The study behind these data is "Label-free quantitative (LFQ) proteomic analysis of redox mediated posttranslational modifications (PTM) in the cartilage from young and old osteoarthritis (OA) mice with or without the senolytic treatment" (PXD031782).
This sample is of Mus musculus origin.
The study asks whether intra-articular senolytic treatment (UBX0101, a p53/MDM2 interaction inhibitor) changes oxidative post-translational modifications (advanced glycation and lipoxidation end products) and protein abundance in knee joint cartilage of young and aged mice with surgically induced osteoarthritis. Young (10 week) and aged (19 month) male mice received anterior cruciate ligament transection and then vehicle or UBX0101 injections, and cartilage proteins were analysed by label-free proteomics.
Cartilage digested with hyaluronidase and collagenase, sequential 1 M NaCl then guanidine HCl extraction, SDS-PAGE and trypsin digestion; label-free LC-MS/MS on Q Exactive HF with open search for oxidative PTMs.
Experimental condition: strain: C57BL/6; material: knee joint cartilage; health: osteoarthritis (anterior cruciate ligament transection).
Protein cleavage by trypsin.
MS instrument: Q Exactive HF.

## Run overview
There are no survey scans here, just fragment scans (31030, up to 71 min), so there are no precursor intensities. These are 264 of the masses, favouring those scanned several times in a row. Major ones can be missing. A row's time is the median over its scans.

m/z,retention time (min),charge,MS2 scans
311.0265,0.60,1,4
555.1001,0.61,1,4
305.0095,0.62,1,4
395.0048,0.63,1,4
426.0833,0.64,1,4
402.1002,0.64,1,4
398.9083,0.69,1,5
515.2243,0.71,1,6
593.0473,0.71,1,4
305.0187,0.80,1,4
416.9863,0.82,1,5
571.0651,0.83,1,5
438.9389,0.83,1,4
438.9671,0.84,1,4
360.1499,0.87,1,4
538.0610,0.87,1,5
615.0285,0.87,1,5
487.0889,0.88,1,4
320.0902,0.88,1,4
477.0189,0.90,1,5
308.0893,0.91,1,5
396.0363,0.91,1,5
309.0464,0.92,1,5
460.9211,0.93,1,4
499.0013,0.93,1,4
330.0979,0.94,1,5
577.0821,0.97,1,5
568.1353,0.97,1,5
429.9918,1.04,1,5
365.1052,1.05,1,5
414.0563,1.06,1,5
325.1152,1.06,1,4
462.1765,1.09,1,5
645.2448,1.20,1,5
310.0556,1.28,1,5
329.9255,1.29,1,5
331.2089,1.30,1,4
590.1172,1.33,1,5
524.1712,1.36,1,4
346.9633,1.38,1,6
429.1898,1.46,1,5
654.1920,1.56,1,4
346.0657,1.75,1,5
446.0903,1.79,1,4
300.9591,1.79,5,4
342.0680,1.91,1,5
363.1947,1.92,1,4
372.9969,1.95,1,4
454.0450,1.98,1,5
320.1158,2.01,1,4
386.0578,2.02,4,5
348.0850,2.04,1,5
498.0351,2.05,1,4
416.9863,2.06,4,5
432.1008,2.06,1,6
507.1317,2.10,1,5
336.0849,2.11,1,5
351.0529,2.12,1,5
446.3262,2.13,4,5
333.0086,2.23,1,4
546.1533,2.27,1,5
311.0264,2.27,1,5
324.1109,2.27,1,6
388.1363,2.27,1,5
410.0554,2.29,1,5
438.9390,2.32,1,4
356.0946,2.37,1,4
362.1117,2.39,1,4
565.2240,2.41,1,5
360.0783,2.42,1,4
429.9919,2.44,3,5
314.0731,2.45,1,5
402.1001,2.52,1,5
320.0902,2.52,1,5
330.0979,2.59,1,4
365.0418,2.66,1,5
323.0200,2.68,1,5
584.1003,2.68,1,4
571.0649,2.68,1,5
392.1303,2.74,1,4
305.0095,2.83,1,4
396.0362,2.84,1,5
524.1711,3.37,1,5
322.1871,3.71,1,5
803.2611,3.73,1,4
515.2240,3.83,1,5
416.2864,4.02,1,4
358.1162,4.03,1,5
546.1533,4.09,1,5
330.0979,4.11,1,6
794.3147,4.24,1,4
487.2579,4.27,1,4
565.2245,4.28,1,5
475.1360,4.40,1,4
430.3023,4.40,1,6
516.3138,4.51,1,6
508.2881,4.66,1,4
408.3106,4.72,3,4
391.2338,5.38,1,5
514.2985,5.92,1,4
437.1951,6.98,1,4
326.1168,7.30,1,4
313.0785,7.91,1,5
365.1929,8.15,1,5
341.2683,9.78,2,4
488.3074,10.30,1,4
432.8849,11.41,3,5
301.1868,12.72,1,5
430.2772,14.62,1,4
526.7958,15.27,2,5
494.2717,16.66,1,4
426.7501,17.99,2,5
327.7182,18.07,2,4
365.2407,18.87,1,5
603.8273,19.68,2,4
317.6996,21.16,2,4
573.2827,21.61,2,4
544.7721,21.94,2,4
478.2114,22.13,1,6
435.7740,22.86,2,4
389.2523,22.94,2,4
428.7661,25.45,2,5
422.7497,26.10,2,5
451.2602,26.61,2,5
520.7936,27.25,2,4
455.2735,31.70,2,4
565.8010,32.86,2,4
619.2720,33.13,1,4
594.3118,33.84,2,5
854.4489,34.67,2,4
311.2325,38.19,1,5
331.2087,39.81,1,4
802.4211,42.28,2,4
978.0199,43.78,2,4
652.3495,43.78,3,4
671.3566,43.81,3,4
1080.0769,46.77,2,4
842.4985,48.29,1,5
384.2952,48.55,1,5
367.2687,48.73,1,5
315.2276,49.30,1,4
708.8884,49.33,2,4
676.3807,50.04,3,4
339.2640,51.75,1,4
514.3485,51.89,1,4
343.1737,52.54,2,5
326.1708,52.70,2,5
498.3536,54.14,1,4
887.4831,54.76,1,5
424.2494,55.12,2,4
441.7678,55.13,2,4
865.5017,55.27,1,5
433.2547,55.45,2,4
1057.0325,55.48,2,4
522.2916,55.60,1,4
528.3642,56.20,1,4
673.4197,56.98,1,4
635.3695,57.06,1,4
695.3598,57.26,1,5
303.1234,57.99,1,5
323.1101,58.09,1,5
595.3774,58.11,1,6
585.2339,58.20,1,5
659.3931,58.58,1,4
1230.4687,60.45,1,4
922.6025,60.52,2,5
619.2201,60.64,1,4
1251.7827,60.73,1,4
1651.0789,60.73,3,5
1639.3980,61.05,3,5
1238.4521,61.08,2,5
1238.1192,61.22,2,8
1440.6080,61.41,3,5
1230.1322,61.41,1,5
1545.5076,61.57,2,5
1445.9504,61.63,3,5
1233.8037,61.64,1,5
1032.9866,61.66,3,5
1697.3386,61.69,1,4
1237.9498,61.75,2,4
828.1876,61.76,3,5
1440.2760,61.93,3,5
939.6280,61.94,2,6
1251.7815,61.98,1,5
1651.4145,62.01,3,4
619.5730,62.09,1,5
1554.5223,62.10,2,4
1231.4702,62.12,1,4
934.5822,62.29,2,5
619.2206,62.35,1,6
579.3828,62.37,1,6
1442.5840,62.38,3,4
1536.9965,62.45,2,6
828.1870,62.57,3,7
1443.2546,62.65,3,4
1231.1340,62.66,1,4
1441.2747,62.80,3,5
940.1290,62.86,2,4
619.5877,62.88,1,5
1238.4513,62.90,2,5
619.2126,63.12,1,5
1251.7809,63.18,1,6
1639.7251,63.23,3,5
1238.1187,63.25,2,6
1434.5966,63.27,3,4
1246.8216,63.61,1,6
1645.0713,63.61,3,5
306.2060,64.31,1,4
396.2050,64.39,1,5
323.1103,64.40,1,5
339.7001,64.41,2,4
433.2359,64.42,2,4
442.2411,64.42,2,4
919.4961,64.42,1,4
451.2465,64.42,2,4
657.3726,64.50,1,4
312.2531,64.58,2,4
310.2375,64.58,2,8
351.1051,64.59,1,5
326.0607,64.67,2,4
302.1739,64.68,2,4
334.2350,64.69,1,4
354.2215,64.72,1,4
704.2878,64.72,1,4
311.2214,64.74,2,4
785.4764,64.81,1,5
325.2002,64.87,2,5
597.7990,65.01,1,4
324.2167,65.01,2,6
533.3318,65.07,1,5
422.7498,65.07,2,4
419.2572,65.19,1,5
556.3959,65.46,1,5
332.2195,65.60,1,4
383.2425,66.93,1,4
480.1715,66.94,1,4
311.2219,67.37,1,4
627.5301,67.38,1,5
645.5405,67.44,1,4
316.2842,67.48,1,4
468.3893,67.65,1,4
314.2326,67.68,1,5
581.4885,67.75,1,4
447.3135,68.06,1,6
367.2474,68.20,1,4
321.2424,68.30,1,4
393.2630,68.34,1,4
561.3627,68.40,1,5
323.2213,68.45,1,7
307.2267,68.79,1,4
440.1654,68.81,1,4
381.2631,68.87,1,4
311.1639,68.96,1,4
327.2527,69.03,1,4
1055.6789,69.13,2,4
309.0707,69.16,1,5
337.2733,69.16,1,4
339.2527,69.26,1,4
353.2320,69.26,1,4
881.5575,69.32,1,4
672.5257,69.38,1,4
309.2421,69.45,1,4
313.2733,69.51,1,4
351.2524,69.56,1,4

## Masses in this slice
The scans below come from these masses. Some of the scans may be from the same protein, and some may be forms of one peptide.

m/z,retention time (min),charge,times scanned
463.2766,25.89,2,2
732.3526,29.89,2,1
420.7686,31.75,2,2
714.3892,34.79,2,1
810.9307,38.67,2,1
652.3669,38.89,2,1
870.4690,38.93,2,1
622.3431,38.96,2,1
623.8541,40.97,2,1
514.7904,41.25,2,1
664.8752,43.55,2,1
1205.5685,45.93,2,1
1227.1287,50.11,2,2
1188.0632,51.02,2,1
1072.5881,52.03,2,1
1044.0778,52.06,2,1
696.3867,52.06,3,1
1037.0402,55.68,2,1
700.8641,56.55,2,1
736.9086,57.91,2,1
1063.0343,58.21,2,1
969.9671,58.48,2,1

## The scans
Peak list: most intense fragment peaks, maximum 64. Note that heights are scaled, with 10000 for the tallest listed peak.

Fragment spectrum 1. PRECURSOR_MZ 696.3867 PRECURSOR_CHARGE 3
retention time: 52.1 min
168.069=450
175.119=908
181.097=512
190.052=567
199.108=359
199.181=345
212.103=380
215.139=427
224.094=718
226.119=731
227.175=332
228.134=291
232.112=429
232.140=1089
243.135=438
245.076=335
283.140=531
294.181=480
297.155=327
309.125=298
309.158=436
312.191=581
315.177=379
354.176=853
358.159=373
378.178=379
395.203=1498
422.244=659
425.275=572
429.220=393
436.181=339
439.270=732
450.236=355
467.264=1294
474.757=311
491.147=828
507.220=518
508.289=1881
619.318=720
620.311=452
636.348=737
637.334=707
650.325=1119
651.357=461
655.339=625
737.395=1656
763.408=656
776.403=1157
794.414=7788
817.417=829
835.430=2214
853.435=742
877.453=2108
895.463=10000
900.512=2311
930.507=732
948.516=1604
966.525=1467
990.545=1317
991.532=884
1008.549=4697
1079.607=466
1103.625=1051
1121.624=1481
Assignments:
| m/z | ion |
|---|---|
| 175.119 | y1 |
| 232.140 | y2 |
| 395.203 | y3 |
| 508.289 | y4 |
| 636.348 | y5 |
| 737.395 | y6 |
| 794.414 | y7 |
| 895.463 | y8 |
| 1008.549 | y9 |
| 1121.624 | y10 |
| 283.140 | b3 |
| 354.176 | b4 |
| 467.264 | b5 |
| 655.339 | b7 |
| 853.435 | b9 |
| 966.525 | b10 |
| 1079.607 | b11 |
| 378.178 | y3-NH3 |
| 619.318 | y5-NH3 |
| 776.403 | y7-H2O |
| 877.453 | y8-H2O |
| 990.545 | y9-H2O |
| 991.532 | y9-NH3 |
| 1103.625 | y10-H2O |
| 450.236 | b5-NH3 |
| 637.334 | b7-H2O |
| 835.430 | b9-H2O |
| 948.516 | b10-H2O |
| 181.097 | internal TP-H2O |
| 199.108 | internal TP |
| 199.181 | internal LL-CO |
| 215.139 | internal TL |
| 226.119 | internal PQ |
| 227.175 | internal LL |
| 294.181 | internal PTL-H2O |
| 297.155 | internal PQA |
| 312.191 | internal PTL |
| 425.275 | internal PTLL |
Call: GPQALSTPTLLLTGTQLYGR (prob. 99%)
From: Integrin alpha-IIb (Itga2b, Q9QUM0)

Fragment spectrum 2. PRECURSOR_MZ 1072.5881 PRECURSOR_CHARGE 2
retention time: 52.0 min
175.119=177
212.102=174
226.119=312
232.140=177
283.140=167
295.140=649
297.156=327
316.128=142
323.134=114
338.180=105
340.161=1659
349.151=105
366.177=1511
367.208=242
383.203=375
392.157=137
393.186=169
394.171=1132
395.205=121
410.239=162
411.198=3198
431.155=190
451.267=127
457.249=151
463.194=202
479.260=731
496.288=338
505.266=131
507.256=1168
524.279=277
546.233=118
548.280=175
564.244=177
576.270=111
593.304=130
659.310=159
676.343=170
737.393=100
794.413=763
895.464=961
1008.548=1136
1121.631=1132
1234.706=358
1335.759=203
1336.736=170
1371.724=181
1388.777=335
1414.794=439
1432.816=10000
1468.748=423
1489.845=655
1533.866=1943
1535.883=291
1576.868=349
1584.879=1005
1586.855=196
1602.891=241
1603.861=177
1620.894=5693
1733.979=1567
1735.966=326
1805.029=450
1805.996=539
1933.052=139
Against scan 1, the neutral mass is about 57.02 Da heavier. The peaks in common include scan 1's y1, y2, y3, y6, y7, y8, y9 and y10. Moved by the same mass: scan 1's b3 to 340.161, b4 to 411.198, b5 to 524.279.
Assignments:
| m/z | ion |
|---|---|
| 175.119 | y1 |
| 232.140 | y2 |
| 395.205 | y3 |
| 737.393 | y6 |
| 794.413 | y7 |
| 895.464 | y8 |
| 1008.548 | y9 |
| 1121.631 | y10 |
| 1234.706 | y11 |
| 1335.759 | y12 |
| 1432.816 | y13 |
| 1533.866 | y14 |
| 1620.894 | y15 |
| 1733.979 | y16 |
| 1805.029 | y17 |
| 212.102 | b2 |
| 340.161 | b3 |
| 411.198 | b4 |
| 524.279 | b5 |
| 1414.794 | y13-H2O |
| 1602.891 | y15-H2O |
| 1603.861 | y15-NH3 |
| 323.134 | b3-NH3 |
| 393.186 | b4-H2O |
| 394.171 | b4-NH3 |
| 507.256 | b5-NH3 |
| 593.304 | b6-H2O |
| 383.203 | a4 |
| 496.288 | a5 |
| 226.119 | internal PQ |
| 297.156 | internal PQA |
| 410.239 | internal PQAL |
Call: [Carbamidomethyl]-GPQALSTPTLLLTGTQLYGR (prob. 65%)
From: Integrin alpha-IIb (Itga2b, Q9QUM0), if the peptide is right

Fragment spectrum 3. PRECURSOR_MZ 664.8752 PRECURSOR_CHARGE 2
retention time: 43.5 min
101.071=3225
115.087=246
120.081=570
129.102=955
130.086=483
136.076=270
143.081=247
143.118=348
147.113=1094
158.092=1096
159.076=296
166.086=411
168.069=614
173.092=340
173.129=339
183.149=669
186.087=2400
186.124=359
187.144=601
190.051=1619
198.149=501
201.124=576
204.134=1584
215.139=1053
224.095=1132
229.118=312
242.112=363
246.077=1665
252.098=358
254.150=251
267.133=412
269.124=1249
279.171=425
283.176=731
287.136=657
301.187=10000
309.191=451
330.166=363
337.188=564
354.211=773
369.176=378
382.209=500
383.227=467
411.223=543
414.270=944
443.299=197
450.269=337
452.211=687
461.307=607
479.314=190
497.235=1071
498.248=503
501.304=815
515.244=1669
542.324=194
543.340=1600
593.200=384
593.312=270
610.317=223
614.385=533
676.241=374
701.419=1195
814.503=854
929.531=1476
Assignments:
| m/z | ion |
|---|---|
| 147.113 | y1 |
| 204.134 | y2 |
| 301.187 | y3 |
| 414.270 | y4 |
| 501.304 | y5 |
| 614.385 | y6 |
| 701.419 | y7 |
| 814.503 | y8 |
| 929.531 | y9 |
| 186.087 | b2 |
| 287.136 | b3 |
| 515.244 | b5 |
| 129.102 | y1-H2O |
| 130.086 | y1-NH3 |
| 186.124 | y2-H2O |
| 283.176 | y3-H2O |
| 269.124 | b3-H2O |
| 382.209 | b4-H2O |
| 497.235 | b5-H2O |
| 610.317 | b6-H2O |
| 101.071 | a1 |
| 158.092 | a2 |
| 159.076 | internal GT |
| 173.129 | internal LS-CO |
| 187.144 | internal TL-CO |
| 201.124 | internal LS |
| 215.139 | internal TL |
| 229.118 | internal LD |
| 330.166 | internal TLD |
Call: [Carbamidomethyl]-AGTLDLSLSLPGK (prob. 70%)
From: Thrombospondin-1 (Thbs1, P35441), if the peptide is right

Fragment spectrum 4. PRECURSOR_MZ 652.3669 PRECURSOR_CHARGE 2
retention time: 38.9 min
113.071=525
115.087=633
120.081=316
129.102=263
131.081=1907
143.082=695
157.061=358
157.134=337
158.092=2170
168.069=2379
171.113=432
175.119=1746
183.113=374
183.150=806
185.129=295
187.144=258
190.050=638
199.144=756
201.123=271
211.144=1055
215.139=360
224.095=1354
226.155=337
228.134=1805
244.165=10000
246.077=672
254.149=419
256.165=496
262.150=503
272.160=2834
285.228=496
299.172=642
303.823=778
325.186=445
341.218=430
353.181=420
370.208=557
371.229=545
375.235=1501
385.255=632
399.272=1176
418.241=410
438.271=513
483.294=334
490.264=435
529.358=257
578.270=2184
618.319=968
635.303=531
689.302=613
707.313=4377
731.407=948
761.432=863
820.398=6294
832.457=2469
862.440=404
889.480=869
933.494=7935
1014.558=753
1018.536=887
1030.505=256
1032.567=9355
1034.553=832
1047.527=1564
Assignments:
| m/z | ion |
|---|---|
| 175.119 | y1 |
| 375.235 | y3 |
| 490.264 | y4 |
| 618.319 | y5 |
| 731.407 | y6 |
| 832.457 | y7 |
| 933.494 | y8 |
| 1032.567 | y9 |
| 272.160 | b2 |
| 371.229 | b3 |
| 158.092 | y1-NH3 |
| 1014.558 | y9-H2O |
| 254.149 | b2-H2O |
| 131.081 | a1 |
| 244.165 | a2 |
| 183.113 | internal VT-H2O |
| 187.144 | internal TL-CO |
| 201.123 | internal VT |
| 215.139 | internal TL |
Call: [Carbamidomethyl]-TIVTTLQDSIR (prob. 40%)
From: Thrombospondin-1 (Thbs1, P35441), if the peptide is right

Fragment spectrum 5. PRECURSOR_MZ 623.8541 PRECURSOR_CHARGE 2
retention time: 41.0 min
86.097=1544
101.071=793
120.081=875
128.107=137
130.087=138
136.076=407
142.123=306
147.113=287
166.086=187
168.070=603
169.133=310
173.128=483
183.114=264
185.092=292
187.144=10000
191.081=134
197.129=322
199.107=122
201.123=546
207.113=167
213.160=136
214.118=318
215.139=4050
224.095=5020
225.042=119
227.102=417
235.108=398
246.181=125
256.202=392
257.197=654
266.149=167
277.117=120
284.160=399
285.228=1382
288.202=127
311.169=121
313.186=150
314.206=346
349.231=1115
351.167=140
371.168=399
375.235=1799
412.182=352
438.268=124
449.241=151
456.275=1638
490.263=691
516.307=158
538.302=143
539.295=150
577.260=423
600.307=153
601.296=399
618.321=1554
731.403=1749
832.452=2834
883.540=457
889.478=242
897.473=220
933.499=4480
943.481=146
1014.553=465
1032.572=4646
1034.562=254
Assignments:
| m/z | ion |
|---|---|
| 288.202 | y2 |
| 375.235 | y3 |
| 490.263 | y4 |
| 618.321 | y5 |
| 731.403 | y6 |
| 832.452 | y7 |
| 933.499 | y8 |
| 1032.572 | y9 |
| 215.139 | b2 |
| 314.206 | b3 |
| 516.307 | b5 |
| 600.307 | y5-H2O |
| 601.296 | y5-NH3 |
| 1014.553 | y9-H2O |
| 197.129 | b2-H2O |
| 187.144 | a2 |
| 173.128 | internal VT-CO |
| 183.114 | internal VT-H2O |
| 201.123 | internal VT |
| 213.160 | internal IV |
| 86.097 | Imm-L/I |
| 101.071 | Imm-Q |
Call: TIVTTLQDSIR (prob. 99%)
From: Thrombospondin-1 (Thbs1, P35441)

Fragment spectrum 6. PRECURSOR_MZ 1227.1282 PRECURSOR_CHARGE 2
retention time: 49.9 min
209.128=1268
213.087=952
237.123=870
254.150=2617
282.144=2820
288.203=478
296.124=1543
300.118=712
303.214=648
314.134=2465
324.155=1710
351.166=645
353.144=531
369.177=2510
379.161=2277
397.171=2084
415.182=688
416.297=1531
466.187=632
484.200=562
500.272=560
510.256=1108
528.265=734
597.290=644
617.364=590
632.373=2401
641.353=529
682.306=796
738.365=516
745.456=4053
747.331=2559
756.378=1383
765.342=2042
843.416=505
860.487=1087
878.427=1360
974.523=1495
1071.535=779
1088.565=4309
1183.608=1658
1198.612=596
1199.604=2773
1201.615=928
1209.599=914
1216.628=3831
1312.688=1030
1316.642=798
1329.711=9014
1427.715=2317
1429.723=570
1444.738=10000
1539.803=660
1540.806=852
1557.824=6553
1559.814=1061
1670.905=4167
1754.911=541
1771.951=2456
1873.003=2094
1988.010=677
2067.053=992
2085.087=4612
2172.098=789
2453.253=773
Assignments: none
Call: not identified

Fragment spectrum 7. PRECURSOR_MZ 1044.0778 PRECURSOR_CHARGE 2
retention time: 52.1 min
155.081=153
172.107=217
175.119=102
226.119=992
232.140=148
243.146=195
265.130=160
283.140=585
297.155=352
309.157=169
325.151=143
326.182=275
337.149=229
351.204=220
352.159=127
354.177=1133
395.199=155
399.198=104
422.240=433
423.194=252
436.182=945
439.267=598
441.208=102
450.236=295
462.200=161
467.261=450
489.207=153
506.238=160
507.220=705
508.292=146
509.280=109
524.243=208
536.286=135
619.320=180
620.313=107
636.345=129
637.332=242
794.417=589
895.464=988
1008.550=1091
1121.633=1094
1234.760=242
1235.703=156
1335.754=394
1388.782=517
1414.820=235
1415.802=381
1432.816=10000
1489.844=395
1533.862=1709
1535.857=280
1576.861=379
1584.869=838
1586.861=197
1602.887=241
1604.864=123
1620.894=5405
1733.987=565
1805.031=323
Same neutral mass as scan 1, at another charge and at about the same time. Recurring here: that scan's y2, y3, y4, y5, y7, y8, y9 and y10.
Assignments:
| m/z | ion |
|---|---|
| 175.119 | y1 |
| 232.140 | y2 |
| 395.199 | y3 |
| 508.292 | y4 |
| 636.345 | y5 |
| 794.417 | y7 |
| 895.464 | y8 |
| 1008.550 | y9 |
| 1121.633 | y10 |
| 1335.754 | y12 |
| 1432.816 | y13 |
| 1533.862 | y14 |
| 1620.894 | y15 |
| 1733.987 | y16 |
| 1805.031 | y17 |
| 155.081 | b2 |
| 283.140 | b3 |
| 354.177 | b4 |
| 467.261 | b5 |
| 619.320 | y5-NH3 |
| 1602.887 | y15-H2O |
| 265.130 | b3-H2O |
| 337.149 | b4-NH3 |
| 450.236 | b5-NH3 |
| 536.286 | b6-H2O |
| 637.332 | b7-H2O |
| 326.182 | a4 |
| 439.267 | a5 |
| 226.119 | internal PQ |
| 297.155 | internal PQA |
Call: GPQALSTPTLLLTGTQLYGR (prob. 99%)
From: Integrin alpha-IIb (Itga2b, Q9QUM0)

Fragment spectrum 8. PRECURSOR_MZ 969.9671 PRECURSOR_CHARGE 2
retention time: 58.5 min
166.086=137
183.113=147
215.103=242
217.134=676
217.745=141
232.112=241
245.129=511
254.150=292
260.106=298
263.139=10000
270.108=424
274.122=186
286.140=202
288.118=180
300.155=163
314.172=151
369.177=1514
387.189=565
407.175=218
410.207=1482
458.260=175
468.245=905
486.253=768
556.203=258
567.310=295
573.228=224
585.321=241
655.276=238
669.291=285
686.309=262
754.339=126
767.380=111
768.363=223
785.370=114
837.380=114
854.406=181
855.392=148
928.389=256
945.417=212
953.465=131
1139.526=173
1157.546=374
Assignments:
| m/z | ion |
|---|---|
| 166.086 | y1 |
| 263.139 | y2 |
| 410.207 | y3 |
| 215.103 | b2 |
| 286.140 | b3 |
| 387.189 | b4 |
| 486.253 | b5 |
| 585.321 | b6 |
| 1157.546 | b13 |
| 245.129 | y2-H2O |
| 369.177 | b4-H2O |
| 468.245 | b5-H2O |
| 567.310 | b6-H2O |
| 953.465 | b11-H2O |
| 1139.526 | b13-H2O |
| 458.260 | a5 |
| 232.112 | internal C[Carbamidomethyl]V-CO |
| 260.106 | internal C[Carbamidomethyl]V |
| 270.108 | internal DAT-H2O |
| 274.122 | internal LC[Carbamidomethyl] |
| 288.118 | internal DAT |
| 300.155 | internal GEL |
| 407.175 | internal C[Carbamidomethyl]VF |
Call: VDATVVGGNSAGELC[Carbamidomethyl]VFPF (prob. 99%)
From: Matrix metalloproteinase-9 (Mmp9, P41245)

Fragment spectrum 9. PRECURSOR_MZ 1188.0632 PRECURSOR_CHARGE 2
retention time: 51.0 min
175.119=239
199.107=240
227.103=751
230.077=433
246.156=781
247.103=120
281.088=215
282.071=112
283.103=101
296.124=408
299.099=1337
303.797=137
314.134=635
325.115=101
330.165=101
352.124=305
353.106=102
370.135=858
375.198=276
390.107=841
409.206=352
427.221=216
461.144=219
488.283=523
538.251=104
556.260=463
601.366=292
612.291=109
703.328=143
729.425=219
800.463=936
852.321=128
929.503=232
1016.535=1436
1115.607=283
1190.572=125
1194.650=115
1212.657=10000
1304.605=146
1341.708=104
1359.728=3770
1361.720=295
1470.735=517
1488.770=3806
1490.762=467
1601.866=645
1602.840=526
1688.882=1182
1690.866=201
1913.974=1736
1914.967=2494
Assignments:
| m/z | ion |
|---|---|
| 175.119 | y1 |
| 246.156 | y2 |
| 375.198 | y3 |
| 488.283 | y4 |
| 601.366 | y5 |
| 729.425 | y6 |
| 800.463 | y7 |
| 929.503 | y8 |
| 1016.535 | y9 |
| 1115.607 | y10 |
| 1212.657 | y11 |
| 1359.728 | y12 |
| 1488.770 | y13 |
| 1601.866 | y14 |
| 1688.882 | y15 |
| 1914.967 | y17 |
| 230.077 | b2 |
| 390.107 | b3 |
| 461.144 | b4 |
| 1194.650 | y11-H2O |
| 1341.708 | y12-H2O |
| 199.107 | internal PE-CO |
| 227.103 | internal PE |
| 296.124 | internal PES-H2O |
| 314.134 | internal PES |
| 330.165 | internal ESI |
| 427.221 | internal PESI |
| 556.260 | internal PESIE |
| 703.328 | internal PESIEF |
Call: DNC[Carbamidomethyl]APESIEFPVSEAQILEAR (prob. 99%)
From: Integrin beta-3 (Itgb3, O54890)

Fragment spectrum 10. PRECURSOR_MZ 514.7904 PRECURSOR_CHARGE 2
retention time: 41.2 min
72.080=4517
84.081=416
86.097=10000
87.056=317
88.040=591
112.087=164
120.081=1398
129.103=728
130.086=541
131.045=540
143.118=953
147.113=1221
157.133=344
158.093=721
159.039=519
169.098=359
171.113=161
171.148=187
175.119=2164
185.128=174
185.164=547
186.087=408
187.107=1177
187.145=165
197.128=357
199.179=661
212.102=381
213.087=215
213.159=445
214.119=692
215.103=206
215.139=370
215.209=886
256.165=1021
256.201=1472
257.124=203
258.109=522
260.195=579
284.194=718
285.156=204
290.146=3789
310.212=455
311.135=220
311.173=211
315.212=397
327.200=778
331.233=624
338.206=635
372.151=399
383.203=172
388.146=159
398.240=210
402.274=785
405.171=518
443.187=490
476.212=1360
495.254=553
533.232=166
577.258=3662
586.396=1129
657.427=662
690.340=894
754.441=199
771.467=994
Assignments:
| m/z | ion |
|---|---|
| 147.113 | y1 |
| 260.195 | y2 |
| 331.233 | y3 |
| 402.274 | y4 |
| 586.396 | y6 |
| 657.427 | y7 |
| 771.467 | y8 |
| 159.039 | b1 |
| 258.109 | b2 |
| 372.151 | b3 |
| 443.187 | b4 |
| 129.103 | y1-H2O |
| 130.086 | y1-NH3 |
| 754.441 | y8-NH3 |
| 131.045 | a1 |
| 157.133 | internal AI-CO |
| 158.093 | internal NA-CO |
| 185.128 | internal AI |
| 186.087 | internal NA |
| 214.119 | internal VN |
| 256.165 | internal AAI |
| 257.124 | internal NAA |
| 285.156 | internal VNA |
| 327.200 | internal AAIA |
| 72.080 | Imm-V |
| 84.081 | Imm-K-NH3 |
| 86.097 | Imm-L/I |
| 87.056 | Imm-N |
| 88.040 | Imm-D |
Call: [Carbamyl]-DVNAAIAAIK (prob. 85%)
From: Tubulin alpha-4A chain (Tuba4a, P68368)

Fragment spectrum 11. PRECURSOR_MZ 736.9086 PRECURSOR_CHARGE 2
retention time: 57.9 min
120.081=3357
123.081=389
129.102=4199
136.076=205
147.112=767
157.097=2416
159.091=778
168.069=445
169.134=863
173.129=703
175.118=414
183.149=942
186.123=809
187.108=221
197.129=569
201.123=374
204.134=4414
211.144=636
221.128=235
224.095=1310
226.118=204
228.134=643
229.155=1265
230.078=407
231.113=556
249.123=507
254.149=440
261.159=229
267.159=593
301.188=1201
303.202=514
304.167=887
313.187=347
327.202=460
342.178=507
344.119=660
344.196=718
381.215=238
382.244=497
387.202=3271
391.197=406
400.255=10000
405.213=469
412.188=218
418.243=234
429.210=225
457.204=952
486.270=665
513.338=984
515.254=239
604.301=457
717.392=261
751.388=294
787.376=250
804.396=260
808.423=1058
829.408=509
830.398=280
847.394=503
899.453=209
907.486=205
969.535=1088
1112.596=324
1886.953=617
Assignments:
| m/z | ion |
|---|---|
| 147.112 | y1 |
| 204.134 | y2 |
| 303.202 | y3 |
| 400.255 | y4 |
| 513.338 | y5 |
| 969.535 | y9 |
| 157.097 | b1 |
| 304.167 | b2 |
| 405.213 | b3 |
| 847.394 | b7 |
| 186.123 | y2-H2O |
| 187.108 | y2-NH3 |
| 382.244 | y4-H2O |
| 387.202 | b3-H2O |
| 486.270 | b4-H2O |
| 129.102 | a1 |
| 169.134 | internal PV-CO |
| 173.129 | internal TV-CO |
| 183.149 | internal LP-CO |
| 197.129 | internal PV |
| 201.123 | internal TV |
| 211.144 | internal LP |
| 221.128 | internal FT-CO |
| 228.134 | internal NL |
| 230.078 | internal DN |
| 231.113 | internal FT-H2O |
| 249.123 | internal FT |
| 254.149 | internal PVG |
| 342.178 | internal NNL |
| 344.119 | internal DNN |
| 457.204 | internal DNNL |
| 120.081 | Imm-F |
Call: [Carbamyl]-IFTVDNNLLPVGK (prob. 90%)
From: Complement C3 (C3, P01027)

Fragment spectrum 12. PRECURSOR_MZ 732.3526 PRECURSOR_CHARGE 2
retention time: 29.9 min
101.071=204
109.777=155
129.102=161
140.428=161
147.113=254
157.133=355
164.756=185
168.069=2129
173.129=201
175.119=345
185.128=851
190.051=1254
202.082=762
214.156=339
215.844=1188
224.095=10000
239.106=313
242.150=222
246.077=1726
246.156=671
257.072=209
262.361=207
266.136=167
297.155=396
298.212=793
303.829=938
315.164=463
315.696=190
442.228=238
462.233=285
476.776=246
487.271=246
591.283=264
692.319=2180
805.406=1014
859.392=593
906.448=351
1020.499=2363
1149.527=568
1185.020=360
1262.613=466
Assignments:
| m/z | ion |
|---|---|
| 175.119 | y1 |
| 246.156 | y2 |
| 462.233 | y4 |
| 591.283 | y5 |
| 692.319 | y6 |
| 805.406 | y7 |
| 906.448 | y8 |
| 1020.499 | y9 |
| 1149.527 | y10 |
| 1262.613 | y11 |
| 202.082 | b2 |
| 315.164 | b3 |
| 297.155 | b3-H2O |
Call: NSLENTLTESEAR (prob. 99%)
From: Keratin, type I cuticular Ha1 (Krt31, Q61765) (or a close relative), a common contaminant

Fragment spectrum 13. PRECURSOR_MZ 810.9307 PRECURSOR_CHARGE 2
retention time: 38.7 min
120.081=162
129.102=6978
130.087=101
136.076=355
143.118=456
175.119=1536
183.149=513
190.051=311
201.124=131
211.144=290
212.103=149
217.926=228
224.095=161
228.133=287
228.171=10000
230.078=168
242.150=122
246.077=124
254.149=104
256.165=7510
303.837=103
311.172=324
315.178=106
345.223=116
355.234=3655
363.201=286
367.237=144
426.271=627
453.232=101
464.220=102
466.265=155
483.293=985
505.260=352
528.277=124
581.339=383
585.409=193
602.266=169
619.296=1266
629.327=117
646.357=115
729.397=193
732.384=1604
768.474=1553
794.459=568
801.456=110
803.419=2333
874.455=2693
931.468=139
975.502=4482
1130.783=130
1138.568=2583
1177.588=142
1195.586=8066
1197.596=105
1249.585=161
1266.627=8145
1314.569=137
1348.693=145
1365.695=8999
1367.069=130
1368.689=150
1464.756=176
Assignments:
| m/z | ion |
|---|---|
| 175.119 | y1 |
| 345.223 | y3 |
| 505.260 | y4 |
| 619.296 | y5 |
| 732.384 | y6 |
| 803.419 | y7 |
| 874.455 | y8 |
| 975.502 | y9 |
| 1138.568 | y10 |
| 1195.586 | y11 |
| 1266.627 | y12 |
| 1365.695 | y13 |
| 1464.756 | y14 |
| 256.165 | b2 |
| 355.234 | b3 |
| 426.271 | b4 |
| 483.293 | b5 |
| 646.357 | b6 |
| 602.266 | y5-NH3 |
| 1177.588 | y11-H2O |
| 729.397 | b7-H2O |
| 129.102 | a1 |
| 228.171 | a2 |
| 228.133 | internal LN |
| 136.076 | Imm-Y |
Call: [Carbamidomethyl]-VVVAGYTAALNC[Carbamidomethyl]AVR (prob. 75%)
From: Myosin-binding protein C, fast-type (Mybpc2, Q5XKE0), if the peptide is right

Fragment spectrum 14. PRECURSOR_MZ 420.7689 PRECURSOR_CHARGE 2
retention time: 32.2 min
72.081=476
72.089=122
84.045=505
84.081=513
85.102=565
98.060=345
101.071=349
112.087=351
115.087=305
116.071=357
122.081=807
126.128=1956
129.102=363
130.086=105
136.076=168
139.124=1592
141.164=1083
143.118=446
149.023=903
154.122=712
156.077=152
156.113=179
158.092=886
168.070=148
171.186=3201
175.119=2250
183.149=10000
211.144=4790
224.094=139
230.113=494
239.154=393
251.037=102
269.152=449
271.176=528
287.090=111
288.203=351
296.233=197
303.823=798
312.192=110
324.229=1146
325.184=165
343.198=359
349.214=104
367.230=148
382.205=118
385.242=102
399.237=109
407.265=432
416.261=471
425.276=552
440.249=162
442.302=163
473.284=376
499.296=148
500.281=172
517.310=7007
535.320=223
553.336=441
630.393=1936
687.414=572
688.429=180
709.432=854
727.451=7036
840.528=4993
Assignments:
| m/z | ion |
|---|---|
| 175.119 | y1 |
| 288.203 | y2 |
| 416.261 | y3 |
| 517.310 | y4 |
| 630.393 | y5 |
| 727.451 | y6 |
| 211.144 | b2 |
| 324.229 | b3 |
| 425.276 | b4 |
| 553.336 | b5 |
| 158.092 | y1-NH3 |
| 271.176 | y2-NH3 |
| 399.237 | y3-NH3 |
| 499.296 | y4-H2O |
| 500.281 | y4-NH3 |
| 709.432 | y6-H2O |
| 407.265 | b4-H2O |
| 535.320 | b5-H2O |
| 183.149 | a2 |
| 296.233 | a3 |
| 840.528 | precursor |
| 230.113 | internal TQ |
| 312.192 | internal PLT |
| 325.184 | internal LTQ-H2O |
| 343.198 | internal LTQ |
| 440.249 | internal PLTQ |
| 84.045 | Imm-Q-NH3 |
| 101.071 | Imm-Q |
| 112.087 | Imm-R-NH3 |
Call: LPLTQLR (prob. 99%)
From: Cytoplasmic dynein 1 heavy chain 1 (Dync1h1, Q9JHU4)

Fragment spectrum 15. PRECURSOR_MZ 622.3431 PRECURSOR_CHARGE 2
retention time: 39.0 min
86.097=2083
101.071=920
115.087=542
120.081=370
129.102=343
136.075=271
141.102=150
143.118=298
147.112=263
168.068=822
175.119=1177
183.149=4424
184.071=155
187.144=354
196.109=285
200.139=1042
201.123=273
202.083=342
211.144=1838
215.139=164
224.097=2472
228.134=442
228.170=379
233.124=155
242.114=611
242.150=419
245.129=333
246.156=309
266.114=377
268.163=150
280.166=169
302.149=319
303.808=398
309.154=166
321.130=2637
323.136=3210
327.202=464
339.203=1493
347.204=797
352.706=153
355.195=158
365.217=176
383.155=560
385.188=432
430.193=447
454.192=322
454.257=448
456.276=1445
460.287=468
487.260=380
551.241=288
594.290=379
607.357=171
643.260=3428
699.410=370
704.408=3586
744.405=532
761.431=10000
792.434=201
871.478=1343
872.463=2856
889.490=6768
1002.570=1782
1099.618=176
Assignments:
| m/z | ion |
|---|---|
| 175.119 | y1 |
| 246.156 | y2 |
| 347.204 | y3 |
| 460.287 | y4 |
| 607.357 | y5 |
| 704.408 | y6 |
| 352.706 | y6^2 |
| 761.431 | y7 |
| 889.490 | y8 |
| 1002.570 | y9 |
| 1099.618 | y10 |
| 242.114 | b3 |
| 355.195 | b4 |
| 744.405 | y7-NH3 |
| 871.478 | y8-H2O |
| 872.463 | y8-NH3 |
| 327.202 | a4 |
| 183.149 | internal PL-CO |
| 187.144 | internal LT-CO |
| 211.144 | internal PL |
| 215.139 | internal LT |
| 242.150 | internal LQ |
| 245.129 | internal PF |
| 302.149 | internal GPF |
| 339.203 | internal PLQ |
| 86.097 | Imm-L/I |
| 101.071 | Imm-Q |
| 120.081 | Imm-F |
Call: GSPLQGPFLTAR (prob. 99%)
From: Matrix metalloproteinase-9 (Mmp9, P41245)

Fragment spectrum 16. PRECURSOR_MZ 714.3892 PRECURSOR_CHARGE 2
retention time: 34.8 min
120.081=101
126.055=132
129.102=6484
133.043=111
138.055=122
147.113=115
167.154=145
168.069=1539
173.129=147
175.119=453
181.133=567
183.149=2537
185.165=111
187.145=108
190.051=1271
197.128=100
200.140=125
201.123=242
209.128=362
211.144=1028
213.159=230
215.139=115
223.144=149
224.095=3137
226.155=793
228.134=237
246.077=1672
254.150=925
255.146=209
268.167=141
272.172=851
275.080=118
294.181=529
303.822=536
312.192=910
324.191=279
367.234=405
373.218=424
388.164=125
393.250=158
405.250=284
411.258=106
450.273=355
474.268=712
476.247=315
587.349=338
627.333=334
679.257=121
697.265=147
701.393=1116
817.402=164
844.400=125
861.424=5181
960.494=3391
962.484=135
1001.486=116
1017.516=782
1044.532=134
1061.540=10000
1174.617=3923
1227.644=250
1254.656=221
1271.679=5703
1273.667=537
Assignments:
| m/z | ion |
|---|---|
| 175.119 | y1 |
| 272.172 | y2 |
| 373.218 | y3 |
| 474.268 | y4 |
| 587.349 | y5 |
| 701.393 | y6 |
| 861.424 | y7 |
| 960.494 | y8 |
| 1061.540 | y9 |
| 1174.617 | y10 |
| 1271.679 | y11 |
| 254.150 | b2 |
| 367.234 | b3 |
| 255.146 | y2-NH3 |
| 844.400 | y7-NH3 |
| 1254.656 | y11-NH3 |
| 627.333 | y11-H2O^2 |
| 450.273 | b4-H2O |
| 129.102 | a1 |
| 226.155 | a2 |
| 173.129 | internal TV-CO |
| 183.149 | internal PI-CO |
| 187.145 | internal IT-CO |
| 197.128 | internal IT-H2O |
| 200.140 | internal NL-CO |
| 201.123 | internal TV |
| 211.144 | internal PI |
| 215.139 | internal IT |
| 228.134 | internal NL |
| 275.080 | internal C[Carbamidomethyl]N |
| 294.181 | internal PIT-H2O |
| 312.192 | internal PIT |
| 388.164 | internal C[Carbamidomethyl]NL |
| 411.258 | internal PITV |
| 133.043 | Imm-C(cam) |
Call: [Carbamidomethyl]-VPITVC[Carbamidomethyl]NLTTPR (prob. 85%)
From: Ear6 protein (Ear6, Q923L7)

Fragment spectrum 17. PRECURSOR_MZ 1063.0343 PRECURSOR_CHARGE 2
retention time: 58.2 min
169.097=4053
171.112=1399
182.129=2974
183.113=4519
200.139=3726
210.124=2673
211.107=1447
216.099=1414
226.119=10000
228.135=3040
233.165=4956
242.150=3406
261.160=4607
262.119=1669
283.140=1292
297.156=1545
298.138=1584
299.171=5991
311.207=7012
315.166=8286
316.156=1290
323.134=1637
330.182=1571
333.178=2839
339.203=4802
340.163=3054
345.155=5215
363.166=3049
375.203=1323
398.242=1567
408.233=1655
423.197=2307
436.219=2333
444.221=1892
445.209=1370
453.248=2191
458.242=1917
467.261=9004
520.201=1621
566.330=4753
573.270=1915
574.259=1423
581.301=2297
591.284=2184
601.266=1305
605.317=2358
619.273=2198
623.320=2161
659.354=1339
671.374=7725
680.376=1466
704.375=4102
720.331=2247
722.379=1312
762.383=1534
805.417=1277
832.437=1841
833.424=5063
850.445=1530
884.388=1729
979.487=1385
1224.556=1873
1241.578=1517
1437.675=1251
Assignments:
| m/z | ion |
|---|---|
| 333.178 | y3 |
| 671.374 | y7 |
| 261.160 | b2 |
| 408.233 | b3 |
| 623.320 | b5 |
| 722.379 | b6 |
| 850.445 | b8 |
| 1241.578 | b11 |
| 315.166 | y3-H2O |
| 316.156 | y3-NH3 |
| 605.317 | b5-H2O |
| 704.375 | b6-H2O |
| 762.383 | b7-NH3 |
| 832.437 | b8-H2O |
| 833.424 | b8-NH3 |
| 1224.556 | b11-NH3 |
| 1437.675 | b13-NH3 |
| 233.165 | a2 |
| 226.119 | internal PAG |
| 228.135 | internal VGA |
| 242.150 | internal AGI |
| 283.140 | internal NPA |
| 299.171 | internal GIQ |
| 339.203 | internal PAGI |
| 340.163 | internal NPAG |
| 345.155 | internal FNT-H2O |
| 363.166 | internal FNT |
| 375.203 | internal IFN |
| 398.242 | internal GIQV |
| 467.261 | internal PAGIQ |
| 566.330 | internal PAGIQV |
Call: FIFNTVGAFDEVNPAGIQVS (prob. 90%)
From: Collagen alpha-1(XII) chain (Col12a1, Q60847)

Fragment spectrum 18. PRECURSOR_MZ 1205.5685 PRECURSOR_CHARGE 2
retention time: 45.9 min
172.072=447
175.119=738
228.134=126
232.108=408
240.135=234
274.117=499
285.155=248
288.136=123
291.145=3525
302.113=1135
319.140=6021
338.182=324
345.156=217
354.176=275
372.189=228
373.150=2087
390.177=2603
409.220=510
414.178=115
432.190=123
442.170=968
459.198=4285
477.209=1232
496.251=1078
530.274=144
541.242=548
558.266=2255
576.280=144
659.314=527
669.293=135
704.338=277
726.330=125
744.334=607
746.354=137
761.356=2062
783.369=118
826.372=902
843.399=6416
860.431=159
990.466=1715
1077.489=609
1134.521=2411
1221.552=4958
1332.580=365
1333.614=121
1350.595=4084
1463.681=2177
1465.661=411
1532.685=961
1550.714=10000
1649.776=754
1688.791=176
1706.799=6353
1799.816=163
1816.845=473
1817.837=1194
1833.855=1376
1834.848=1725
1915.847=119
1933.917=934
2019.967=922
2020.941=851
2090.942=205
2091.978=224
Assignments:
| m/z | ion |
|---|---|
| 175.119 | y1 |
| 338.182 | y2 |
| 409.220 | y3 |
| 496.251 | y4 |
| 659.314 | y5 |
| 746.354 | y6 |
| 843.399 | y7 |
| 990.466 | y8 |
| 1077.489 | y9 |
| 1134.521 | y10 |
| 1221.552 | y11 |
| 1350.595 | y12 |
| 1463.681 | y13 |
| 1550.714 | y14 |
| 1649.776 | y15 |
| 1706.799 | y16 |
| 1834.848 | y17 |
| 1933.917 | y18 |
| 2020.941 | y19 |
| 2091.978 | y20 |
| 172.072 | b1 |
| 319.140 | b2 |
| 390.177 | b3 |
| 477.209 | b4 |
| 576.280 | b5 |
| 704.338 | b6 |
| 761.356 | b7 |
| 860.431 | b8 |
| 826.372 | y7-NH3 |
| 1332.580 | y12-H2O |
| 1532.685 | y14-H2O |
| 1688.791 | y16-H2O |
| 1816.845 | y17-H2O |
| 1817.837 | y17-NH3 |
| 302.113 | b2-NH3 |
| 373.150 | b3-NH3 |
| 459.198 | b4-H2O |
| 558.266 | b5-H2O |
| 744.334 | b7-NH3 |
| 291.145 | a2 |
| 228.134 | internal VQ |
| 285.155 | internal VQG |
| 372.189 | internal SVQG |
Call: [Carbamidomethyl]-NFASVQGVSLESGSFPSYSAYR (prob. 85%)
From: Collagen alpha-1(XII) chain (Col12a1, Q60847)

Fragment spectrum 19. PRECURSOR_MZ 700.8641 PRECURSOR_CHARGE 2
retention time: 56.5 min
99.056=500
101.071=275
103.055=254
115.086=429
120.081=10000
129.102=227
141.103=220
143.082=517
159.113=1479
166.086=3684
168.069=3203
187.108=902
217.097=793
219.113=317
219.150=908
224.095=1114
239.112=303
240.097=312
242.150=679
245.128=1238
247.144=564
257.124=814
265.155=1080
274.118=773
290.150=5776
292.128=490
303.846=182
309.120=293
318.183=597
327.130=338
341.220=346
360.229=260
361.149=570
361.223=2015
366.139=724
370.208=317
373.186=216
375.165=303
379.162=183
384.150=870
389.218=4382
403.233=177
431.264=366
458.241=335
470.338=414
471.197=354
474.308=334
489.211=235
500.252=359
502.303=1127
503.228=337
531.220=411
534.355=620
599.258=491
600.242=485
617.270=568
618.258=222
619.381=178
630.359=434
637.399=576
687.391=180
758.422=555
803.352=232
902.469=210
Assignments:
| m/z | ion |
|---|---|
| 166.086 | y1 |
| 265.155 | y2 |
| 143.082 | b2 |
| 290.150 | b3 |
| 389.218 | b4 |
| 502.303 | b5 |
| 630.359 | b6 |
| 758.422 | b7 |
| 902.469 | b9 |
| 247.144 | y2-H2O |
| 115.086 | a2 |
| 361.223 | a4 |
| 474.308 | a5 |
| 159.113 | internal SV-CO |
| 187.108 | internal SV |
| 219.113 | internal AF |
| 242.150 | internal IQ |
| 257.124 | internal QQ |
| 274.118 | internal SGF-H2O |
| 292.128 | internal SGF |
| 318.183 | internal AFV |
| 341.220 | internal VIQ |
| 360.229 | internal FVI |
| 370.208 | internal IQQ |
| 379.162 | internal SGFS |
| 431.264 | internal AFVI |
| 101.071 | Imm-Q |
| 120.081 | Imm-F |
Call: AAFVIQQSGFSVF (prob. 99%)
From: Collagen alpha-1(XII) chain (Col12a1, Q60847)

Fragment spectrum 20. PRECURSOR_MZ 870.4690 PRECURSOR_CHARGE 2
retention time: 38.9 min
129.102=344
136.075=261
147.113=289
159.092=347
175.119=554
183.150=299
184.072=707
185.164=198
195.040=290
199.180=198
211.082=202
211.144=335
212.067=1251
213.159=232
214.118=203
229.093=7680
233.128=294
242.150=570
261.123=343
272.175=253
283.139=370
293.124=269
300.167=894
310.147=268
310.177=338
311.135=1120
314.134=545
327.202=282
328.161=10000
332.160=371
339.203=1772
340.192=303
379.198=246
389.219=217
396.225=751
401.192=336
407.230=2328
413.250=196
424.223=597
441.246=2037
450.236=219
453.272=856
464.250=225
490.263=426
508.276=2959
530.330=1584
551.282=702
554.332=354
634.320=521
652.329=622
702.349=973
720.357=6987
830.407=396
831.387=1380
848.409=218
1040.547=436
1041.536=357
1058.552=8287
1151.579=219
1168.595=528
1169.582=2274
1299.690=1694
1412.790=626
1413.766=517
Assignments:
| m/z | ion |
|---|---|
| 147.113 | y1 |
| 310.177 | y2 |
| 407.230 | y3 |
| 508.276 | y4 |
| 720.357 | y6 |
| 848.409 | y7 |
| 1058.552 | y9 |
| 1299.690 | y11 |
| 1412.790 | y12 |
| 229.093 | b2 |
| 328.161 | b3 |
| 441.246 | b4 |
| 554.332 | b5 |
| 129.102 | y1-H2O |
| 389.219 | y3-H2O |
| 490.263 | y4-H2O |
| 702.349 | y6-H2O |
| 830.407 | y7-H2O |
| 831.387 | y7-NH3 |
| 1040.547 | y9-H2O |
| 1168.595 | y10-H2O |
| 1169.582 | y10-NH3 |
| 211.082 | b2-H2O |
| 212.067 | b2-NH3 |
| 311.135 | b3-NH3 |
| 424.223 | b4-NH3 |
| 300.167 | a3 |
| 413.250 | a4 |
| 183.150 | internal PL-CO |
| 185.164 | internal VI-CO |
| 211.144 | internal PL |
| 213.159 | internal VI |
| 214.118 | internal NV |
| 233.128 | internal PY-CO |
| 242.150 | internal LQ |
| 261.123 | internal PY |
| 314.134 | internal PDT |
| 327.202 | internal NVI |
| 339.203 | internal LQP |
| 551.282 | internal PLQPD |
| 652.329 | internal PLQPDT |
| 136.075 | Imm-Y |
Call: NNVILQPLQPDTPYK (prob. 99%)
From: Collagen alpha-1(XII) chain (Col12a1, Q60847)

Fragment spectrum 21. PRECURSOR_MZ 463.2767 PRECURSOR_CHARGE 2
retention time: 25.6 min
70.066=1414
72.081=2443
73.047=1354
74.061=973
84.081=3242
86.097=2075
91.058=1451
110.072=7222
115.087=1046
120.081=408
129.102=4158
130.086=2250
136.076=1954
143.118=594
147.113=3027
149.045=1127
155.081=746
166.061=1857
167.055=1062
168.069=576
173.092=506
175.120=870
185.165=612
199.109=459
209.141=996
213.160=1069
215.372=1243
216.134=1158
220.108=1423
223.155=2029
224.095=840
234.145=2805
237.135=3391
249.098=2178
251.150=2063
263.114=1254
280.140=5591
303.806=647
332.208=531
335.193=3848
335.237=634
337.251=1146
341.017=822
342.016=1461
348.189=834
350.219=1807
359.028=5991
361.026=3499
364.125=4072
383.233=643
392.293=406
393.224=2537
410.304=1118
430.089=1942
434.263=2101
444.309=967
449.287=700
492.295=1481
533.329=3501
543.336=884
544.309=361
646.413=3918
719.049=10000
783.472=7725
Assignments:
| m/z | ion |
|---|---|
| 147.113 | y1 |
| 234.145 | y2 |
| 335.193 | y3 |
| 434.263 | y4 |
| 533.329 | y5 |
| 646.413 | y6 |
| 783.472 | y7 |
| 280.140 | b2 |
| 393.224 | b3 |
| 492.295 | b4 |
| 129.102 | y1-H2O |
| 130.086 | y1-NH3 |
| 216.134 | y2-H2O |
| 383.233 | y7-H2O^2 |
| 115.087 | a1 |
| 185.165 | internal IV-CO |
| 213.160 | internal IV |
| 223.155 | internal HI-CO |
| 251.150 | internal HI |
| 350.219 | internal HIV |
| 449.287 | internal HIVV |
| 72.081 | Imm-V |
| 74.061 | Imm-T |
| 84.081 | Imm-K-NH3 |
| 86.097 | Imm-L/I |
| 110.072 | Imm-H |
Call: [Carbamyl]-VHIVVTSK (prob. 90%)
From: Collagen alpha-1(XII) chain (Col12a1, Q60847)

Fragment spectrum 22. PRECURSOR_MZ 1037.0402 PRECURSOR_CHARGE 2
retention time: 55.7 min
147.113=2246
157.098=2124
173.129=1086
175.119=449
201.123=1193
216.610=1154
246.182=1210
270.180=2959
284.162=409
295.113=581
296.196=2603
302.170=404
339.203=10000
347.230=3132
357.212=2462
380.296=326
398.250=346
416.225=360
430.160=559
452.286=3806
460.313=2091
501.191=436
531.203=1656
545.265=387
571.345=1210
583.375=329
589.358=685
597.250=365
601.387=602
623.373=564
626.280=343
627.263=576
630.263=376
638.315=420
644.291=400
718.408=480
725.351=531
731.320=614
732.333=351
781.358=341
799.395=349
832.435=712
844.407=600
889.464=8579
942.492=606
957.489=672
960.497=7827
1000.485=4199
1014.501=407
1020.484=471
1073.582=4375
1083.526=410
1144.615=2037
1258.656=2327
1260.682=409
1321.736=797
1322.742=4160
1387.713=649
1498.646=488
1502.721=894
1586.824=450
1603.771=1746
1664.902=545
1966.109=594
Assignments:
| m/z | ion |
|---|---|
| 147.113 | y1 |
| 246.182 | y2 |
| 347.230 | y3 |
| 460.313 | y4 |
| 589.358 | y5 |
| 718.408 | y6 |
| 832.435 | y7 |
| 889.464 | y8 |
| 960.497 | y9 |
| 1073.582 | y10 |
| 1144.615 | y11 |
| 1258.656 | y12 |
| 1387.713 | y13 |
| 1502.721 | y14 |
| 1603.771 | y15 |
| 157.098 | b1 |
| 270.180 | b2 |
| 357.212 | b3 |
| 571.345 | b5 |
| 1000.485 | b9 |
| 942.492 | y9-H2O |
| 339.203 | b3-H2O |
| 452.286 | b4-H2O |
| 173.129 | internal IS-CO |
| 201.123 | internal IS |
| 284.162 | internal SLT-H2O |
| 302.170 | internal SLT |
| 430.160 | internal DENA |
Call: [Carbamyl]-LISLTDENALAGNEELTVK (prob. 90%)
From: Endoplasmin (Hsp90b1, P08113)

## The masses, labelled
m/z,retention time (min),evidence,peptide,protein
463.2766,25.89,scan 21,[Carbamyl]-VHIVVTSK,Col12a1
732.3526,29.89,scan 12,NSLENTLTESEAR,"Krt31 (or a close relative), a contaminant"
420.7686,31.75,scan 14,LPLTQLR,Dync1h1
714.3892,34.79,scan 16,[Carbamidomethyl]-VPITVC[Carbamidomethyl]NLTTPR,Ear6
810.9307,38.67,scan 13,[Carbamidomethyl]-VVVAGYTAALNC[Carbamidomethyl]AVR (uncertain),"Mybpc2, if the peptide is right"
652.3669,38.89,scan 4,[Carbamidomethyl]-TIVTTLQDSIR (only a guess),"Thbs1, if the peptide is right"
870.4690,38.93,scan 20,NNVILQPLQPDTPYK,Col12a1
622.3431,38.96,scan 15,GSPLQGPFLTAR,Mmp9
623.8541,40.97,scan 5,TIVTTLQDSIR,Thbs1
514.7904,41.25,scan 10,[Carbamyl]-DVNAAIAAIK,Tuba4a
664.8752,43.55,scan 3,[Carbamidomethyl]-AGTLDLSLSLPGK (uncertain),"Thbs1, if the peptide is right"
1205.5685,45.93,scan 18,[Carbamidomethyl]-NFASVQGVSLESGSFPSYSAYR,Col12a1
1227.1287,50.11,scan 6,unknown,-
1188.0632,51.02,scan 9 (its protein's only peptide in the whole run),DNC[Carbamidomethyl]APESIEFPVSEAQILEAR,Itgb3 (rests on one peptide)
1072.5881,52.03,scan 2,[Carbamidomethyl]-GPQALSTPTLLLTGTQLYGR (uncertain),"Itga2b, if the peptide is right"
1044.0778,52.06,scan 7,GPQALSTPTLLLTGTQLYGR,Itga2b
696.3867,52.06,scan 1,GPQALSTPTLLLTGTQLYGR,Itga2b
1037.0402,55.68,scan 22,[Carbamyl]-LISLTDENALAGNEELTVK,Hsp90b1
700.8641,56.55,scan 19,AAFVIQQSGFSVF,Col12a1
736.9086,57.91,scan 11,[Carbamyl]-IFTVDNNLLPVGK,C3
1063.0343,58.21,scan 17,FIFNTVGAFDEVNPAGIQVS,Col12a1
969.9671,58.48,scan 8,VDATVVGGNSAGELC[Carbamidomethyl]VFPF,Mmp9

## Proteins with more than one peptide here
- Scans 8 and 15: 2 peptides of Matrix metalloproteinase-9 (Mmp9, P41245). These scans cover residues 333-351 and 565-576 of its 730 residues.
- Scans 17, 18, 19, 20 and 21: 5 peptides of Collagen alpha-1(XII) chain (Col12a1, Q60847). These scans cover residues 2080-2094, 2347-2366, 2446-2458, 2535-2556 and 2653-2660 of its 3120 residues.